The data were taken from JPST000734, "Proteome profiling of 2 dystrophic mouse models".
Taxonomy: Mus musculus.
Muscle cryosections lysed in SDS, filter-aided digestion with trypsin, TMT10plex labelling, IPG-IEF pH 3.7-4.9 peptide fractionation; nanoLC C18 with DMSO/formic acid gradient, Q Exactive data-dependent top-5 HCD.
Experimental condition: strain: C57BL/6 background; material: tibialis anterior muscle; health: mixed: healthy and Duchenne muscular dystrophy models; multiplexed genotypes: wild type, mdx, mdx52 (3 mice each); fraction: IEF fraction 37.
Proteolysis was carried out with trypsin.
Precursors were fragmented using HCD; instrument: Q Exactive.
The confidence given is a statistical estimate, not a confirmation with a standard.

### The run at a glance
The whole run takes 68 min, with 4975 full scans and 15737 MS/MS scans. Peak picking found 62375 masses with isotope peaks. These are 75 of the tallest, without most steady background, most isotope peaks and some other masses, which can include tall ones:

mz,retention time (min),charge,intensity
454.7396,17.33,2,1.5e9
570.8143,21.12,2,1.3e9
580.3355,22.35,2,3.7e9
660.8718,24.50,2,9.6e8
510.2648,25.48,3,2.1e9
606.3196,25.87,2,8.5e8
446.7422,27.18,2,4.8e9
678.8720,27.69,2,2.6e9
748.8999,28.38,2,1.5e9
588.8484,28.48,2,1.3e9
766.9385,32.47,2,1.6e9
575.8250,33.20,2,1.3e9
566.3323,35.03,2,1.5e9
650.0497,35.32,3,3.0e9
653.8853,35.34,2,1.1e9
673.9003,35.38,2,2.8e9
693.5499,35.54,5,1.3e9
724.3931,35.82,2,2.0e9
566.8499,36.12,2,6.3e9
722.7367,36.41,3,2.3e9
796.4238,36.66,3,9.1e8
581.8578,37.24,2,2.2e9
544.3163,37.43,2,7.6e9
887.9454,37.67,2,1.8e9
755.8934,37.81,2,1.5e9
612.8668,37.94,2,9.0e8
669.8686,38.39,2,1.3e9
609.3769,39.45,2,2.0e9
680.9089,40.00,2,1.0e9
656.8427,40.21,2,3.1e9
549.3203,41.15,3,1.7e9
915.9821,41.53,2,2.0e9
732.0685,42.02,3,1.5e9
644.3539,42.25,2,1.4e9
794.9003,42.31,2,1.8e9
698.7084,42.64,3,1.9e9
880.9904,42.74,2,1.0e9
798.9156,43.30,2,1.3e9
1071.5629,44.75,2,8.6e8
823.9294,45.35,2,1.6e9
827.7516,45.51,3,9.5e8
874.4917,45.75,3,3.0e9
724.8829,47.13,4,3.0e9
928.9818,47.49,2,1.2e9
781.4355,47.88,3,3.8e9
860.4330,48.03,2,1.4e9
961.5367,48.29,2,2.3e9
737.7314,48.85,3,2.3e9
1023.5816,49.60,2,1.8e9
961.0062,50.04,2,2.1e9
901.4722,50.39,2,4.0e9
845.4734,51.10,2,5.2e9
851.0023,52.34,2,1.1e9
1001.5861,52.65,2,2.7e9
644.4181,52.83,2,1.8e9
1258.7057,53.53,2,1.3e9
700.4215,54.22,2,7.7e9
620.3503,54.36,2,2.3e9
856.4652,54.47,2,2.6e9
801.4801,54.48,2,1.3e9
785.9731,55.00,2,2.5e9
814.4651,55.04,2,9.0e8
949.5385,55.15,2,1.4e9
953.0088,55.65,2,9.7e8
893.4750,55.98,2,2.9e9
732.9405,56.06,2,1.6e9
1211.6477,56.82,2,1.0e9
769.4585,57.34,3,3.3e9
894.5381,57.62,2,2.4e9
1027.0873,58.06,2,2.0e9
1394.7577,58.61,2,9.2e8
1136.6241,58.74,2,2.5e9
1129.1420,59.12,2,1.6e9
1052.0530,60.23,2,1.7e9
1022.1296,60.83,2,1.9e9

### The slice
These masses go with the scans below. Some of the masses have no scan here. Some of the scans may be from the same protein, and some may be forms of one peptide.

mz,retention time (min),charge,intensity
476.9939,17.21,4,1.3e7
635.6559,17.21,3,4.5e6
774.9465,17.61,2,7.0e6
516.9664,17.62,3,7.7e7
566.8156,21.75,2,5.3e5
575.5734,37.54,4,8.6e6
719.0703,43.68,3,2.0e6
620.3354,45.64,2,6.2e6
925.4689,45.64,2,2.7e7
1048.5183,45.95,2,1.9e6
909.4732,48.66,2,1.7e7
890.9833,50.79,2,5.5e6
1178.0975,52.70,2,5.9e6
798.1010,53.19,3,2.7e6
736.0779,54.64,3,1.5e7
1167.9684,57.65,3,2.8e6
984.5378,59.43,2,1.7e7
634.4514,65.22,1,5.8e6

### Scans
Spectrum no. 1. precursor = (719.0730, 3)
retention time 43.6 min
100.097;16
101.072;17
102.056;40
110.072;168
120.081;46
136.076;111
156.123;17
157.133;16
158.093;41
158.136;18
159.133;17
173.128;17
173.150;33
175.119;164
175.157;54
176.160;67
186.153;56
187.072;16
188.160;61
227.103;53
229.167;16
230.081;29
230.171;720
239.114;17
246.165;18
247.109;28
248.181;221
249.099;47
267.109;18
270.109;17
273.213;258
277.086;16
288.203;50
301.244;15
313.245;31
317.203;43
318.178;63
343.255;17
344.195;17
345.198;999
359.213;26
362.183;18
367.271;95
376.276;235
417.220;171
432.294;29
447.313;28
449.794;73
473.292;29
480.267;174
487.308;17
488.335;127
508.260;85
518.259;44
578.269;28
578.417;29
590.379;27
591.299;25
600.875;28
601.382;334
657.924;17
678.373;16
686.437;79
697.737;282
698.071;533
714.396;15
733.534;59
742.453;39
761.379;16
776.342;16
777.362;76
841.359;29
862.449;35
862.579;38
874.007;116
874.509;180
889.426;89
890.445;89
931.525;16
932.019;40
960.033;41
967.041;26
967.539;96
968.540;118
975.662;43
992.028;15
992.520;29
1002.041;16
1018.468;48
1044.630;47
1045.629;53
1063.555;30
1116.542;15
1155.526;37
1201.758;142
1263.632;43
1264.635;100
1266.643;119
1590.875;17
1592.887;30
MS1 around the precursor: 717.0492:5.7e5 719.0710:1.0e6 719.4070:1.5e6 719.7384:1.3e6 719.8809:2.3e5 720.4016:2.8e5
Rank 1: (+229.16)-N(+0.98)YM(+15.99)EGLPELEK(+229.16)K(+229.16) (very strong)
Peak assignments:
y1: 376.28
y2: 733.53
y2 2+: 367.27
y3: 862.58
y4: 975.66
y4 2+: 488.34
y6: 1201.76
y6 2+: 601.38
y7 2+: 657.92
y8 2+: 686.44
b1: 345.20
b2: 508.26
b5: 841.36
b3-CH4SO: 591.30
b5-CH4SO: 777.36
b6-CH4SO: 890.45
b8-CH4SO: 1116.54
a1: 317.20
a2: 480.27
precursor-CH4SO 3+: 697.74
E immonium: 102.06
Y immonium: 136.08
intact tag: 230.17
precursor-CH4SO 3+ iso1: 698.07

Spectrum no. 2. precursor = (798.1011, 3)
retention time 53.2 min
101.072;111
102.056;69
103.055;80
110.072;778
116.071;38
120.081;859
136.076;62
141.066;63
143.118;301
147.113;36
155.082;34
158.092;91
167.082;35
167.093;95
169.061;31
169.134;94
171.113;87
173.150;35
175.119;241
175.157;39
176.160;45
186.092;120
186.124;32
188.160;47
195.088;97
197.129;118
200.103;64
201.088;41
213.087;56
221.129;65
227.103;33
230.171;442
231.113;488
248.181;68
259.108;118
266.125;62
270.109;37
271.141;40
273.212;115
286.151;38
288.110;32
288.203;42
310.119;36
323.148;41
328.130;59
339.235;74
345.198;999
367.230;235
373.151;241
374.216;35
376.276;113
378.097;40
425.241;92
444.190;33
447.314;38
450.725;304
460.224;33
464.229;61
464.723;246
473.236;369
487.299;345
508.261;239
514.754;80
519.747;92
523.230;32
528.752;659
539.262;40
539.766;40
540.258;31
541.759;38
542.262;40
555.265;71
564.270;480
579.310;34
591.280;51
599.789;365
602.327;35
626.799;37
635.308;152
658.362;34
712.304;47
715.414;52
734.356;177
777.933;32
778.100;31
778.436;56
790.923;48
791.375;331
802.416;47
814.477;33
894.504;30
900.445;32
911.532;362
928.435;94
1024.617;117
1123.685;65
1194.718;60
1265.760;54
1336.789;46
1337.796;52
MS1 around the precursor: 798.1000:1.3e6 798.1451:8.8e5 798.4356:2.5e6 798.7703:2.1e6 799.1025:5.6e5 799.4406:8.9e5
Rank 1: (+229.16)-N(+0.98)YPEGHQAAAVLPVLDLAQR (very strong)
Peak assignments:
y1: 175.12
y3: 374.22
y4: 487.30
y5: 602.33
y6: 715.41
y7: 814.48
y8: 911.53
y9: 1024.62
y10: 1123.69
y11: 1194.72
y12: 1265.76
y13: 1336.79
b1: 345.20
b2: 508.26
b4: 734.36
b5: 791.38
b6: 928.44
b6 2+: 464.72
b7 2+: 528.75
b8 2+: 564.27
b9 2+: 599.79
b10 2+: 635.31
y1-NH3: 158.09
y2-NH3: 286.15
b7-H2O 2+: 519.75
b8-H2O 2+: 555.27
b9-NH3 2+: 591.28
b10-NH3 2+: 626.80
a6: 900.45
internal AV-CO: 143.12
internal GH-CO: 167.09
internal PV-CO: 169.13
internal AV: 171.11
internal GH: 195.09
internal PV: 197.13
internal QA: 200.10
internal PE: 227.10
internal HQ: 266.13
internal QAA: 271.14
internal GHQ: 323.15
internal PVLD: 425.24
Q immonium: 101.07
E immonium: 102.06
H immonium: 110.07
Y immonium: 136.08
intact tag: 230.17
y13 iso1: 1337.80

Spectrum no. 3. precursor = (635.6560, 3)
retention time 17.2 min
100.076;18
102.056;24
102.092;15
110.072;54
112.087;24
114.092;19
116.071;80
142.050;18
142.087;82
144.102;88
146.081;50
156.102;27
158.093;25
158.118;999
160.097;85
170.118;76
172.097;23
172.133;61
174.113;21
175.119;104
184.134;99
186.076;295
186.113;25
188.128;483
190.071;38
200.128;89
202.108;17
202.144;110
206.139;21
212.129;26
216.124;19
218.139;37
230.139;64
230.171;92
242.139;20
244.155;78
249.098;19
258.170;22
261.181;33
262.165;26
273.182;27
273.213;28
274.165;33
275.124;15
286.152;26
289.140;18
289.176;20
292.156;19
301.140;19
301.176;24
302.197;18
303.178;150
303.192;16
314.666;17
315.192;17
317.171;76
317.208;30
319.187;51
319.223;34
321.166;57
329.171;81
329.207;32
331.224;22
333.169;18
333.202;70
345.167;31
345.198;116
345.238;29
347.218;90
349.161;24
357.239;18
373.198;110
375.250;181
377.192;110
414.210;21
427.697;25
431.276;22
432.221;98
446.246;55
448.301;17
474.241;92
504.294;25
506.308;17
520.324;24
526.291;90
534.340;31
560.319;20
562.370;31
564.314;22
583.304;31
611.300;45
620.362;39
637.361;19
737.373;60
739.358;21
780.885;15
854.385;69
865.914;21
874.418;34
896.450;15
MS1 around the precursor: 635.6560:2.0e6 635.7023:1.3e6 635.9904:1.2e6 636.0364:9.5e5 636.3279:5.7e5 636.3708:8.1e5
Rank 1: (+229.16)-DEHQDFK(+229.16)DEQR (very strong)
Peak assignments:
y1: 175.12
y2: 303.18
y3: 432.22
y6 2+: 526.29
y10 2+: 780.89
b1: 345.20
b2: 474.24
b3: 611.30
b4: 739.36
b5: 854.39
b5 2+: 427.70
b8 2+: 737.37
y1-NH3: 158.09
y2-NH3: 286.15
y3-H2O: 414.21
a2: 446.25
a3: 583.30
E immonium: 102.06
H immonium: 110.07
R-NH3 immonium: 112.09
intact tag: 230.17

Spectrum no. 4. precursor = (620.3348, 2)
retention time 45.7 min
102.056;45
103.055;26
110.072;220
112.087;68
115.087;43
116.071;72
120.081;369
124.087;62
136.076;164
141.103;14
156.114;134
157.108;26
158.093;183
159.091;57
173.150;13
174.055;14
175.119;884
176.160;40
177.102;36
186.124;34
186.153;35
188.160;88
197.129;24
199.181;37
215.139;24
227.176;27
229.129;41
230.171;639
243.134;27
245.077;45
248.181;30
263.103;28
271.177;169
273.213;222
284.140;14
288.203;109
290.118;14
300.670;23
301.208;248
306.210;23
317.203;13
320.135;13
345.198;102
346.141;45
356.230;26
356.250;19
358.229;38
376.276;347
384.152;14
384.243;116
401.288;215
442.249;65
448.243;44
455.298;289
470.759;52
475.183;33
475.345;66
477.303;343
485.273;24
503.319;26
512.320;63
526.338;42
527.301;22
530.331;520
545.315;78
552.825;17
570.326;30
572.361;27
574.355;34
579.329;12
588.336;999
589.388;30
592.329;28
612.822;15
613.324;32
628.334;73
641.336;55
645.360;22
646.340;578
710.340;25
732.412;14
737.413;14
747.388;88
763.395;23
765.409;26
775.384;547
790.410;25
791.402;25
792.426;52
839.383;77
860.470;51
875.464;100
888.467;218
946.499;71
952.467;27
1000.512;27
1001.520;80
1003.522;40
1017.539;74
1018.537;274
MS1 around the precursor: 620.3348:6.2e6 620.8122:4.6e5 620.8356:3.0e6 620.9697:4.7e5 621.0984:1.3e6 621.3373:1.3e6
Rank 1: (+229.16)-AM(+15.99)FDEILR (very strong)
Peak assignments:
y1: 175.12
y2: 288.20
y3: 401.29
y4: 530.33
y5: 645.36
y6: 792.43
b1: 301.21
b2: 448.24
b4: 710.34
b5: 839.38
b6: 952.47
y1-H2O: 157.11
y1-NH3: 158.09
y2-NH3: 271.18
y4-H2O: 512.32
y5-NH3: 628.33
y7-CH4SO: 875.46
b2-CH4SO: 384.24
b4-CH4SO: 646.34
b5-CH4SO: 775.38
b6-CH4SO: 888.47
a1: 273.21
precursor-CH4SO 2+: 588.34
E immonium: 102.06
R-NH3 immonium: 112.09
F immonium: 120.08
intact tag: 230.17

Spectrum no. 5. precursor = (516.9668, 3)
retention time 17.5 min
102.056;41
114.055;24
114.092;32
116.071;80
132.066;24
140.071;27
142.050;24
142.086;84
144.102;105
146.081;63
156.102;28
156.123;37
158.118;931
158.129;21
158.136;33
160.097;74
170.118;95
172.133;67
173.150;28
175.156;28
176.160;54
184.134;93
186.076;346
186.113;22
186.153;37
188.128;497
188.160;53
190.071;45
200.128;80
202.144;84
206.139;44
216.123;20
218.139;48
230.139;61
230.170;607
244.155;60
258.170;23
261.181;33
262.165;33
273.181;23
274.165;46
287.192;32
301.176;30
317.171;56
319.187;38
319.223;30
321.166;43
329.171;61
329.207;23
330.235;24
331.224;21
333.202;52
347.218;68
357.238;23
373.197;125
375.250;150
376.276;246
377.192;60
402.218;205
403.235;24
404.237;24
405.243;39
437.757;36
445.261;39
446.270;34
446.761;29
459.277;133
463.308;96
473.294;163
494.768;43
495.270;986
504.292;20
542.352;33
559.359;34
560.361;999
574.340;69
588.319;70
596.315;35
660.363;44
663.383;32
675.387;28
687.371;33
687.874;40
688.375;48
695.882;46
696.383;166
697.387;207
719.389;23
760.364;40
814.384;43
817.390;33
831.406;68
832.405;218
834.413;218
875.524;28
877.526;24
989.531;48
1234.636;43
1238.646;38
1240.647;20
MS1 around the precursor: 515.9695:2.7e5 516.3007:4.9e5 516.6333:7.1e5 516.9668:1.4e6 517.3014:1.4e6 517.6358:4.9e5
Rank 1: (+229.16)-GDDK(+229.16)DPSK(+229.16) (very strong)
Peak assignments:
y1: 376.28
y2: 463.31
y3: 560.36
y4: 675.39
y6 2+: 574.34
b1: 287.19
b2: 402.22
b4 2+: 437.76
b5: 989.53
b5 2+: 495.27
y3-H2O: 542.35
internal DDK(+229.16): 588.32
intact tag: 230.17

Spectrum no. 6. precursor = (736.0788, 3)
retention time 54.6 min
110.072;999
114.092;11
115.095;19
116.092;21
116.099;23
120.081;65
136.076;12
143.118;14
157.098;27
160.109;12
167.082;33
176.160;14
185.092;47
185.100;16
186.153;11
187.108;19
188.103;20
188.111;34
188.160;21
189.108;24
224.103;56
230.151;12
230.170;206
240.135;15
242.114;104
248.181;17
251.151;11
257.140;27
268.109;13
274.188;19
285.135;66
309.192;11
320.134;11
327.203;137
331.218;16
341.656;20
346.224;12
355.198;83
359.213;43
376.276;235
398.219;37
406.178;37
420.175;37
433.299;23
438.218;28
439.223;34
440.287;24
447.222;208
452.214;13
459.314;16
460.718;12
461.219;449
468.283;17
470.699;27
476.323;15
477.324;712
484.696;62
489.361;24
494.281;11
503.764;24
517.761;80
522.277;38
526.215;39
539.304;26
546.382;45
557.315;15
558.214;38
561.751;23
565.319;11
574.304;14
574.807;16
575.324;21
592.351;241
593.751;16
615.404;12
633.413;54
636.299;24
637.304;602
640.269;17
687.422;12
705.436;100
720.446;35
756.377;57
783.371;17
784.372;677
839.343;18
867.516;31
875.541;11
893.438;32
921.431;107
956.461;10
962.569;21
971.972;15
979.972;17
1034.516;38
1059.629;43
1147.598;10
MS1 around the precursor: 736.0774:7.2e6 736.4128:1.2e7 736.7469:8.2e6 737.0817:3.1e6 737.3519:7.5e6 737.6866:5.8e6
Rank 1: (+229.16)-EYDFHLLPSGIIN(+0.98)TK(+229.16) (very strong)
Peak assignments:
y1: 376.28
y2: 477.32
y3: 592.35
y4: 705.44
y6: 875.54
y7: 962.57
y8: 1059.63
b1: 359.21
b2: 522.28
b3: 637.30
b4: 784.37
b5: 921.43
b5 2+: 461.22
b6: 1034.52
b6 2+: 517.76
b7: 1147.60
b7 2+: 574.30
y2-H2O: 459.31
y3-NH3: 575.32
y4-H2O: 687.42
b5-H2O 2+: 452.21
a1: 331.22
a2: 494.28
a4: 756.38
a5: 893.44
internal PS-CO: 157.10
internal PS-H2O: 167.08
internal PS: 185.09
internal PSG-H2O: 224.10
internal PSG: 242.11
internal HL: 251.15
internal FH-CO: 257.14
internal FH: 285.14
internal LPSG: 355.20
internal FHL: 398.22
internal PSGII: 468.28
H immonium: 110.07
F immonium: 120.08
Y immonium: 136.08
intact tag: 230.17
b7 2+ iso1: 574.81

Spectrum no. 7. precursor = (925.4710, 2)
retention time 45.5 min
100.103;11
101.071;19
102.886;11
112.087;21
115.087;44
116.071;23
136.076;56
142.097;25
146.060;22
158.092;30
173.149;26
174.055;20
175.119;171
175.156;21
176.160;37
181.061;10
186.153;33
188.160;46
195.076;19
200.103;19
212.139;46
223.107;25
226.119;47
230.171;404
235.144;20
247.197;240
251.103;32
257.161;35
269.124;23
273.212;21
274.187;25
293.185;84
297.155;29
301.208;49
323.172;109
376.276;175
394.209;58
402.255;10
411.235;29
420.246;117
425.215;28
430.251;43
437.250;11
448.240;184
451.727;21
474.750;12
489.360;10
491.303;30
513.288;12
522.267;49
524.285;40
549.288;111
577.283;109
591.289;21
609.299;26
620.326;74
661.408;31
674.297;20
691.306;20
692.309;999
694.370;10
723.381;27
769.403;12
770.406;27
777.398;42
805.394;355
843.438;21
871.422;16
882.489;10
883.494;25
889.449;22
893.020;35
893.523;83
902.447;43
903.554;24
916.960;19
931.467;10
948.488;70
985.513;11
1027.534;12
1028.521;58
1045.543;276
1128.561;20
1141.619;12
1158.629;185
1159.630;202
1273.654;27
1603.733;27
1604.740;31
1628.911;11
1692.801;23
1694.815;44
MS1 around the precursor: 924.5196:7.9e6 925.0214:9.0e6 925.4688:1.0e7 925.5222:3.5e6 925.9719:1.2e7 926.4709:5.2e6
Rank 1: (+229.16)-W(+31.99)EDLPPQAQSYVR (strong)
Peak assignments:
y1: 175.12
y2: 274.19
y3: 437.25
y4: 524.29
y6: 723.38
y8: 948.49
y8 2+: 474.75
y9: 1045.54
y10: 1158.63
y11: 1273.65
b1: 448.24
b2: 577.28
b3: 692.31
b4: 805.39
b5: 902.45
y1-NH3: 158.09
y2-NH3: 257.16
y8-NH3: 931.47
y9-H2O: 1027.53
y9-NH3: 1028.52
b3-H2O: 674.30
a1: 420.25
a2: 549.29
a4: 777.40
precursor-NH3 2+: 916.96
internal QA: 200.10
internal SY-CO: 223.11
internal PQ: 226.12
internal SY: 251.10
internal PQA: 297.16
internal PPQ: 323.17
internal PPQA: 394.21
internal PQAQ: 425.22
internal PPQAQ: 522.27
internal PPQAQS: 609.30
Q immonium: 101.07
R-NH3 immonium: 112.09
Y immonium: 136.08
intact tag: 230.17
y10 iso1: 1159.63

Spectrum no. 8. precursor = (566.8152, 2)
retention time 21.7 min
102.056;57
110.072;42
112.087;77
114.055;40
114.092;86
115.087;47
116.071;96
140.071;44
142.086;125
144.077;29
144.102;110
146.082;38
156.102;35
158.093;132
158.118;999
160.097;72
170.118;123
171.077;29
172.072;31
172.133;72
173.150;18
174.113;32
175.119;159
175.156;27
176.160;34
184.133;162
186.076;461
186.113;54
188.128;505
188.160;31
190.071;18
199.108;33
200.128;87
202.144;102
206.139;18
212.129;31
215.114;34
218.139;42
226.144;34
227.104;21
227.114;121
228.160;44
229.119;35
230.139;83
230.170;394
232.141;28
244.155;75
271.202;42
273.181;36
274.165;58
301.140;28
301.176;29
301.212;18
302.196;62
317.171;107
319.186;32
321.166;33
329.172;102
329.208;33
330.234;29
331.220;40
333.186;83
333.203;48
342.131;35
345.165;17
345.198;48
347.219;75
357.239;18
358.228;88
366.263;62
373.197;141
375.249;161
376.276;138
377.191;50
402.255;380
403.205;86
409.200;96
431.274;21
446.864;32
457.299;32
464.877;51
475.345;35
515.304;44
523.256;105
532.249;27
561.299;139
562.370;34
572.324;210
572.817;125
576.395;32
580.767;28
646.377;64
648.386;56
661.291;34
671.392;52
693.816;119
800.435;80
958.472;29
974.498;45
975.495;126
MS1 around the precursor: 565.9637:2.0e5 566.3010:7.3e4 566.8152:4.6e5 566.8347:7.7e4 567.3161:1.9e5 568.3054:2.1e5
Rank 1: (+229.16)-QVDVETGR (strong)
Peak assignments:
y1: 175.12
y2: 232.14
y3: 333.19
y5: 561.30
b1: 358.23
b2: 457.30
b3: 572.32
b4: 671.39
b5: 800.44
y1-NH3: 158.09
y2-NH3: 215.11
a1: 330.23
E immonium: 102.06
R-NH3 immonium: 112.09
intact tag: 230.17

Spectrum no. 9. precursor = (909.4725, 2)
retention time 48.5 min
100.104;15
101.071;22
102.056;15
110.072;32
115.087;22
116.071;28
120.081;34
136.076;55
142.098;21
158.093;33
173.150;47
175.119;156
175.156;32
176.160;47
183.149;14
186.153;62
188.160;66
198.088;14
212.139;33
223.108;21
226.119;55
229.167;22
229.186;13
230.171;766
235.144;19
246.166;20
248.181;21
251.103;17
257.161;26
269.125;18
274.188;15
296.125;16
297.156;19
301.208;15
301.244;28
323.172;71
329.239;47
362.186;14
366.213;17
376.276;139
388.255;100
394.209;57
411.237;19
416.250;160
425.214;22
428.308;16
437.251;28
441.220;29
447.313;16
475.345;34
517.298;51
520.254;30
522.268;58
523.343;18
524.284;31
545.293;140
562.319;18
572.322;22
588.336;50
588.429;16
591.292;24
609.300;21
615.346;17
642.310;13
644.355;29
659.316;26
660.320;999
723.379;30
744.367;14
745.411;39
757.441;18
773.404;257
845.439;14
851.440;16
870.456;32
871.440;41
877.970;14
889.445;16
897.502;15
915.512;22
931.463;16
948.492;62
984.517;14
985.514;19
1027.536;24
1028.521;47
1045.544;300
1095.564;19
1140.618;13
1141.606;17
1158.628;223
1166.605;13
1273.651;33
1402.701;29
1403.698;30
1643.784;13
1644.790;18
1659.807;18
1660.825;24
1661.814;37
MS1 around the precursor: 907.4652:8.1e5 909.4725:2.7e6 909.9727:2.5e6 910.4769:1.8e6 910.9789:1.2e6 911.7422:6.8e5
Relative to scan 7, the neutral mass is about 32.00 Da lighter. Shared peaks include that scan's y2, y3, y4, y6, y8, y9, y10 and y11. Moved by the same mass: scan 7's b1 to 416.25, b2 to 545.29, b3 to 660.32, b4 to 773.40, b5 to 870.46.
Rank 1: (+229.16)-WEDLPPQAQSYVR (very strong)
Peak assignments:
y1: 175.12
y2: 274.19
y3: 437.25
y4: 524.28
y6: 723.38
y7: 851.44
y8: 948.49
y9: 1045.54
y10: 1158.63
y11: 1273.65
y12: 1402.70
b1: 416.25
b2: 545.29
b3: 660.32
b4: 773.40
b5: 870.46
b7: 1095.56
b8: 1166.61
y1-NH3: 158.09
y2-NH3: 257.16
y8-NH3: 931.46
y9-H2O: 1027.54
y9-NH3: 1028.52
y10-H2O: 1140.62
y10-NH3: 1141.61
b3-H2O: 642.31
a1: 388.26
a2: 517.30
a4: 745.41
internal SY-CO: 223.11
internal PQ: 226.12
internal SY: 251.10
internal PQA: 297.16
internal PPQ: 323.17
internal PPQA: 394.21
internal PQAQ: 425.21
internal PPQAQ: 522.27
internal PPQAQS: 609.30
Q immonium: 101.07
E immonium: 102.06
Y immonium: 136.08
intact tag: 230.17
y12 iso1: 1403.70

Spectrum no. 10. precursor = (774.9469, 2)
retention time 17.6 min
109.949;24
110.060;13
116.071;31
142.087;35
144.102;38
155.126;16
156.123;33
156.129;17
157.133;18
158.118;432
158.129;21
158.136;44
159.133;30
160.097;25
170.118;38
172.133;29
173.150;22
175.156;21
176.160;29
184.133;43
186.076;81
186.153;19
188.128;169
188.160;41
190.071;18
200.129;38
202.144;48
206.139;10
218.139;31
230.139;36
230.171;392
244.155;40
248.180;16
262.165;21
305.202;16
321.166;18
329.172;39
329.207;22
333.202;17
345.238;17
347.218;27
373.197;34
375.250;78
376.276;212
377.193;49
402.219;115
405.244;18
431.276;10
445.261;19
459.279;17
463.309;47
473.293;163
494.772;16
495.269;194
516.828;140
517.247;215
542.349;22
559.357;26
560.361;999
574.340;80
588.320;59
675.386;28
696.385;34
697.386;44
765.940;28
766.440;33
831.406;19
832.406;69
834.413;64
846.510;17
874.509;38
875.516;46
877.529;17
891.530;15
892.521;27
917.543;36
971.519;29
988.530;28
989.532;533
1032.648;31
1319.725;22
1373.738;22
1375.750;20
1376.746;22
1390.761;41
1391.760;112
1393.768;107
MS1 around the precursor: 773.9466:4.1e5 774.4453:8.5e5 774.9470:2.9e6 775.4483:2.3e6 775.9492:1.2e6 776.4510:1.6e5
Same neutral mass as scan 5, in a different charge state and at about the same time. Recurring here: that scan's b2, b5, b5 2+, y1, y2, y3, y4 and y6 2+.
Rank 1: (+229.16)-GDDK(+229.16)DPSK(+229.16) (very strong)
Peak assignments:
y1: 376.28
y2: 463.31
y3: 560.36
y4: 675.39
y5: 1032.65
y5 2+: 516.83
y6 2+: 574.34
b2: 402.22
b3: 517.25
b4: 874.51
b5: 989.53
b5 2+: 495.27
y3-H2O: 542.35
b5-H2O: 971.52
a4: 846.51
precursor-H2O 2+: 765.94
precursor-NH3 2+: 766.44
internal DK(+229.16): 473.29
internal DDK(+229.16): 588.32
intact tag: 230.17

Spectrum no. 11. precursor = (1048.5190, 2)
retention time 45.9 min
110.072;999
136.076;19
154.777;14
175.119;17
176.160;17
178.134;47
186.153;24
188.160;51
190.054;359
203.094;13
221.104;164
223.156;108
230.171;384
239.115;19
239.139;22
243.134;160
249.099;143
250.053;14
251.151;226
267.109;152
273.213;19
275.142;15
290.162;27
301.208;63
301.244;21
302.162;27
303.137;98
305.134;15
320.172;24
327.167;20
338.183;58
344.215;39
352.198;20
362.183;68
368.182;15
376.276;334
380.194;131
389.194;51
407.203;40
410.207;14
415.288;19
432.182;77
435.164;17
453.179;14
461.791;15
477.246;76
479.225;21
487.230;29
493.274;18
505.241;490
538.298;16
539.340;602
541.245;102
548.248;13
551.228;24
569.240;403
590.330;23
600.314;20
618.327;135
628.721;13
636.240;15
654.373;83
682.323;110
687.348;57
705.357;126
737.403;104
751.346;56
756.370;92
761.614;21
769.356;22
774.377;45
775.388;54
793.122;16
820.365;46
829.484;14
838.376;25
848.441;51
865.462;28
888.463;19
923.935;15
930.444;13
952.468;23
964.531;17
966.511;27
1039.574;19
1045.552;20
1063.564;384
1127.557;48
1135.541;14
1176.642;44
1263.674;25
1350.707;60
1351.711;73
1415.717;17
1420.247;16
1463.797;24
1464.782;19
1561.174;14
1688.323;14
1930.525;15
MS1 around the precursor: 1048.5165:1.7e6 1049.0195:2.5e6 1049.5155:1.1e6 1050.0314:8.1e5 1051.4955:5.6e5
Rank 1: (+42.01)-M(+15.99)LEHLSSLPTQM(+15.99)DYK(+229.16) (very strong)
Peak assignments:
y1: 376.28
y2: 539.34
y3: 654.37
y7: 1127.56
b1: 190.05
b2: 303.14
b3: 432.18
b4: 569.24
b5: 682.32
b6: 769.36
y4-CH4SO: 737.40
y5-CH4SO: 865.46
y6-CH4SO: 966.51
y7-CH4SO: 1063.56
y8-CH4SO: 1176.64
y9-CH4SO: 1263.67
y10-CH4SO: 1350.71
y11-CH4SO: 1463.80
b2-CH4SO: 239.14
b3-CH4SO: 368.18
b4-CH4SO: 505.24
b4-H2O: 551.23
b5-CH4SO: 618.33
b6-CH4SO: 705.36
b6-H2O: 751.35
b7-H2O: 838.38
a2: 275.14
a4: 541.25
internal HL-CO: 223.16
internal EH-CO: 239.12
internal LE: 243.13
internal EH-H2O: 249.10
internal HL: 251.15
internal EH: 267.11
internal HLS-H2O: 320.17
internal PTQ: 327.17
internal HLS: 338.18
internal LEH-H2O: 362.18
internal LEH: 380.19
internal LEHL: 493.27
H immonium: 110.07
Y immonium: 136.08
intact tag: 230.17
y10-CH4SO iso1: 1351.71

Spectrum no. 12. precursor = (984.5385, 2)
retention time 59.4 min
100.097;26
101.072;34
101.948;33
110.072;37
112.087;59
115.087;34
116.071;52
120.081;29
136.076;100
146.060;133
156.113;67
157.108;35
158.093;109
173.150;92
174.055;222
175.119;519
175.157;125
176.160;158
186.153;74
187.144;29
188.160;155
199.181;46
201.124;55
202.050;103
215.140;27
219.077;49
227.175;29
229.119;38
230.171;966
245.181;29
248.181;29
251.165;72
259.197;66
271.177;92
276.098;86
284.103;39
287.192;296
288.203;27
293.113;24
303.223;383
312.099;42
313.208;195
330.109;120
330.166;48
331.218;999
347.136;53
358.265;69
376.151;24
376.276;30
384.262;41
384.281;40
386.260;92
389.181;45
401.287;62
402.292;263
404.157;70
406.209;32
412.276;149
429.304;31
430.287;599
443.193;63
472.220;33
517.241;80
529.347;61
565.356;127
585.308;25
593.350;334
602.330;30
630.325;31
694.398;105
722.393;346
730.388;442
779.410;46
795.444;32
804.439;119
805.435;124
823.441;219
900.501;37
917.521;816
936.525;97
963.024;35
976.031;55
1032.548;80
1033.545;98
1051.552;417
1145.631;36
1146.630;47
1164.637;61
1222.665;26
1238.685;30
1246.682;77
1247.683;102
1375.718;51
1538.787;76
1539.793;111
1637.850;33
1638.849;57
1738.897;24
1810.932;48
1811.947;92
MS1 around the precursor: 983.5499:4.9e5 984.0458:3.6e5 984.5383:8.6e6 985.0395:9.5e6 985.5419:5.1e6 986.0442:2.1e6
Rank 1: (+229.16)-TVYETLDIGW(+31.99)QLLR (strong)
Peak assignments:
y1: 175.12
y2: 288.20
y3: 401.29
y4: 529.35
y6: 804.44
y7: 917.52
y8: 1032.55
y9: 1145.63
y10: 1246.68
y11: 1375.72
y12: 1538.79
y13: 1637.85
b1: 331.22
b2: 430.29
b3: 593.35
b4: 722.39
b5: 823.44
b6: 936.53
b7: 1051.55
b8: 1164.64
y1-H2O: 157.11
y1-NH3: 158.09
y2-NH3: 271.18
y3-NH3: 384.26
y5-NH3: 730.39
y7-NH3: 900.50
b2-H2O: 412.28
b5-H2O: 805.44
b7-H2O: 1033.55
b8-H2O: 1146.63
a1: 303.22
a2: 402.29
a3: 565.36
a4: 694.40
a5: 795.44
precursor-NH3 2+: 976.03
internal TL-CO: 187.14
internal LL-CO: 199.18
internal LD-CO: 201.12
internal TL: 215.14
internal LL: 227.18
internal LD: 229.12
internal GW(+31.99): 276.10
internal YE: 293.11
internal TLD: 330.17
internal W(+31.99)Q: 347.14
internal IGW(+31.99): 389.18
internal GW(+31.99)Q: 404.16
internal IGW(+31.99)Q: 517.24
Q immonium: 101.07
R-NH3 immonium: 112.09
Y immonium: 136.08
intact tag: 230.17
y10 iso1: 1247.68
y12 iso1: 1539.79
y13 iso1: 1638.85

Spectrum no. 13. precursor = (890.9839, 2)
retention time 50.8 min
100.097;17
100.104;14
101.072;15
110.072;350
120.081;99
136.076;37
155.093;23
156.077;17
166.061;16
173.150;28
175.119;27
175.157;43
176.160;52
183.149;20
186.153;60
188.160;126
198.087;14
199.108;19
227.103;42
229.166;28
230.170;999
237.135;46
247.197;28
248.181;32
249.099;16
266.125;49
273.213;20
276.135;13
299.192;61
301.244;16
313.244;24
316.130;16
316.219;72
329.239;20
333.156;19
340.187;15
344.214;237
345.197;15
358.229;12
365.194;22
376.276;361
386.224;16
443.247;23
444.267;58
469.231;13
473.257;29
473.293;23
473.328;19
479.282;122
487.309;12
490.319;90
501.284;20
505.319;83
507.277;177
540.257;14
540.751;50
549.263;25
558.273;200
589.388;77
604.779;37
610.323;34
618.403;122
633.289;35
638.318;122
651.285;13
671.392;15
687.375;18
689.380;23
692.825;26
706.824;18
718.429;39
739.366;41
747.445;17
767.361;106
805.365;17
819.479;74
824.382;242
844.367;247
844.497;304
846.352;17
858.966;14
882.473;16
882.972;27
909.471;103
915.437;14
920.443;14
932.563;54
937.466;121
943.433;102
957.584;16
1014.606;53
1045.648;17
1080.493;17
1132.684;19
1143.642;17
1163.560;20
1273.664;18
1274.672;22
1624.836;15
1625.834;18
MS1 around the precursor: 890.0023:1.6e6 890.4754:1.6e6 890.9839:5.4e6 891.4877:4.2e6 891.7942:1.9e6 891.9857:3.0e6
Rank 1: (+229.16)-NYMEGLPELEK(+229.16) (very strong)
Peak assignments:
y1: 376.28
y2: 505.32
y3: 618.40
y4: 747.45
y5: 844.50
y6: 957.58
y7: 1014.61
y8: 1143.64
b1: 344.21
b2: 507.28
b3: 638.32
b4: 767.36
b5: 824.38
b6: 937.47
b8: 1163.56
y2-H2O: 487.31
b6-NH3: 920.44
a1: 316.22
a2: 479.28
a3: 610.32
a4: 739.37
a6: 909.47
precursor-NH3 2+: 882.47
internal LPE: 340.19
internal PELE: 469.23
Y immonium: 136.08
intact tag: 230.17
precursor-NH3 2+ iso1: 882.97

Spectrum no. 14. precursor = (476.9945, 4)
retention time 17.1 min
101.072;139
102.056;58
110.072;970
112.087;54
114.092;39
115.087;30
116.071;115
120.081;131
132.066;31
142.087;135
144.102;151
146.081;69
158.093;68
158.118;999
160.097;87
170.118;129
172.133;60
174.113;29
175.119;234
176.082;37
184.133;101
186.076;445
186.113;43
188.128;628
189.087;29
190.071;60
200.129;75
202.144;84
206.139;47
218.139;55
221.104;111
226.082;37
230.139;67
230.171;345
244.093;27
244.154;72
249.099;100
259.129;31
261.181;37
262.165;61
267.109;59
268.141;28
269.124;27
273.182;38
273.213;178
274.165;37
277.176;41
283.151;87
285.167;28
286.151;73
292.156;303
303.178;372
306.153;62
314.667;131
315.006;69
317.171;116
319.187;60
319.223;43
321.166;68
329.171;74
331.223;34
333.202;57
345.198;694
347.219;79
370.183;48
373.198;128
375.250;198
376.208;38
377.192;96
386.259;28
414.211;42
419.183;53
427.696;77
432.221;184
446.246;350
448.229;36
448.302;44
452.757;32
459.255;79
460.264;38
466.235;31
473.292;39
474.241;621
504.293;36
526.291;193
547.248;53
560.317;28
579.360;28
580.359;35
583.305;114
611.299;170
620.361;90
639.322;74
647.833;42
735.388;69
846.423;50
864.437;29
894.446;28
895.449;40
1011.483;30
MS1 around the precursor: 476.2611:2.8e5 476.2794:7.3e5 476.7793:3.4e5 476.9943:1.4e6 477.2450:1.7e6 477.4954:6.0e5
The same neutral mass as scan 3, in a different charge state and at about the same time. The peaks in common include that scan's b1, b2, b3, b5 2+, y1, y2, y3 and y6 2+.
Rank 1: (+229.16)-DEHQDFK(+229.16)DEQR (very strong)
Peak assignments:
y1: 175.12
y2: 303.18
y3: 432.22
y4: 547.25
y5 2+: 452.76
y6 2+: 526.29
y8 2+: 647.83
b1: 345.20
b2: 474.24
b3: 611.30
b3 2+: 306.15
b4 2+: 370.18
b5 2+: 427.70
y1-NH3: 158.09
y2-H2O: 285.17
y2-NH3: 286.15
y3-H2O: 414.21
y8-NH3 2+: 639.32
b5-NH3 2+: 419.18
a2: 446.25
a3: 583.31
internal DFK(+229.16): 620.36
internal DFK(+229.16)D: 735.39
Q immonium: 101.07
E immonium: 102.06
H immonium: 110.07
R-NH3 immonium: 112.09
F immonium: 120.08
intact tag: 230.17

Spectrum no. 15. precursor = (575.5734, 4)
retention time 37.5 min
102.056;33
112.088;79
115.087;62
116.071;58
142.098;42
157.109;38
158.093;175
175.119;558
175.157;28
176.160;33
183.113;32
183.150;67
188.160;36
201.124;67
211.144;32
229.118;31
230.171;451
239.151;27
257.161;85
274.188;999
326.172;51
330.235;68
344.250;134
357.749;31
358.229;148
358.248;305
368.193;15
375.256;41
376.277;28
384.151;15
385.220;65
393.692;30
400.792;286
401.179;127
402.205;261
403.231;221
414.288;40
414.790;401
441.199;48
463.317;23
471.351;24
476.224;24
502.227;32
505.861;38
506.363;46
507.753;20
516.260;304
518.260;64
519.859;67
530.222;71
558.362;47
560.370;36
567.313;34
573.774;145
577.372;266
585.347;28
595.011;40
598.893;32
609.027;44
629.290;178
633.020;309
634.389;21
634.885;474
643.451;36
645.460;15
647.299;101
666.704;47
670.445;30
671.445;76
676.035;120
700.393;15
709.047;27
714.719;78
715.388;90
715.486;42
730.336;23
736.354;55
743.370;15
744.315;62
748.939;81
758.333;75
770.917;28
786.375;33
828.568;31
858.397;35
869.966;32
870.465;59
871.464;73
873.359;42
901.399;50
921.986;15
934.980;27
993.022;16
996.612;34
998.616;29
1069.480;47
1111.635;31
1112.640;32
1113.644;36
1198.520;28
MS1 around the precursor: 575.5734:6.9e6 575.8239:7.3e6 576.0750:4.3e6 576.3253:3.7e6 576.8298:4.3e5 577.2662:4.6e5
Rank 1: (+229.16)-QK(+229.16)LPLDDLDREDEVR (very strong)
Peak assignments:
y1: 175.12
y2: 274.19
y3: 403.23
y4: 518.26
y5: 647.30
y6 2+: 402.21
y8 2+: 516.26
y9 2+: 573.77
y12 2+: 736.35
b1: 358.23
b2: 715.49
b2 2+: 358.25
b3: 828.57
b3 2+: 414.79
b4 2+: 463.32
b5 2+: 519.86
b6 2+: 577.37
b7 2+: 634.89
b9 2+: 748.94
b12 3+: 633.02
b13 3+: 676.04
y1-H2O: 157.11
y1-NH3: 158.09
y2-NH3: 257.16
y3-H2O: 385.22
y5-H2O: 629.29
y6-NH3: 786.38
y6-NH3 2+: 393.69
y7-NH3: 901.40
a1: 330.24
internal LP-CO: 183.15
internal LD-CO: 201.12
internal LP: 211.14
internal LD: 229.12
internal PLD: 326.17
internal DRE: 401.18
internal PLDD: 441.20
internal K(+229.16)L: 471.35
internal REDE: 530.22
E immonium: 102.06
R-NH3 immonium: 112.09
intact tag: 230.17

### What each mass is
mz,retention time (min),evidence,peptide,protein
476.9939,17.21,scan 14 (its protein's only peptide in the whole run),(+229.16)-DEHQDFK(+229.16)DEQR,Mrps33 (rests on one peptide)
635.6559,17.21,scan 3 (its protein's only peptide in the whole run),(+229.16)-DEHQDFK(+229.16)DEQR,Mrps33 (rests on one peptide)
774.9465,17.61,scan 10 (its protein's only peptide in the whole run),(+229.16)-GDDK(+229.16)DPSK(+229.16),Cyb5b (rests on one peptide)
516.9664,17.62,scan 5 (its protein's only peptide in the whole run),(+229.16)-GDDK(+229.16)DPSK(+229.16),Cyb5b (rests on one peptide)
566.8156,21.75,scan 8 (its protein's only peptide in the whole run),(+229.16)-QVDVETGR,Bms1 (rests on one peptide)
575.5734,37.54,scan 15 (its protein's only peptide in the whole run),(+229.16)-QK(+229.16)LPLDDLDREDEVR,Nup107 (rests on one peptide)
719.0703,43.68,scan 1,(+229.16)-N(+0.98)YM(+15.99)EGLPELEK(+229.16)K(+229.16),Mapk12
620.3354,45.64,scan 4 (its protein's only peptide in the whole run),(+229.16)-AM(+15.99)FDEILR,Hs1bp3 (rests on one peptide)
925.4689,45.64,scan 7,(+229.16)-W(+31.99)EDLPPQAQSYVR,Adss1
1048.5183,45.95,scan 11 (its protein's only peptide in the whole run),(+42.01)-M(+15.99)LEHLSSLPTQM(+15.99)DYK(+229.16),Spcs1 (rests on one peptide)
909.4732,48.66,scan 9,(+229.16)-WEDLPPQAQSYVR,Adss1
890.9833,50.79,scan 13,(+229.16)-NYMEGLPELEK(+229.16),Mapk12
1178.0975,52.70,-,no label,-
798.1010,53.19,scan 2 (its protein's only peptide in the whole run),(+229.16)-N(+0.98)YPEGHQAAAVLPVLDLAQR,Ndufv2 (rests on one peptide)
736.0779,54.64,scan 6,(+229.16)-EYDFHLLPSGIIN(+0.98)TK(+229.16),Adss1
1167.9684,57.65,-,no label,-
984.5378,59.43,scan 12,(+229.16)-TVYETLDIGW(+31.99)QLLR,Atp6v1b2
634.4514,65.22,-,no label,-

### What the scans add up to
- Scans 1 and 13: 2 peptides of Mitogen-activated protein kinase 12 (Mapk12, O08911). These scans cover residues 260-271 of its 367 residues.
- Scans 6, 7 and 9: 2 peptides of Adenylosuccinate synthetase isozyme 1 (Adss1, P28650). These scans cover residues 79-93 and 419-431 of its 457 residues.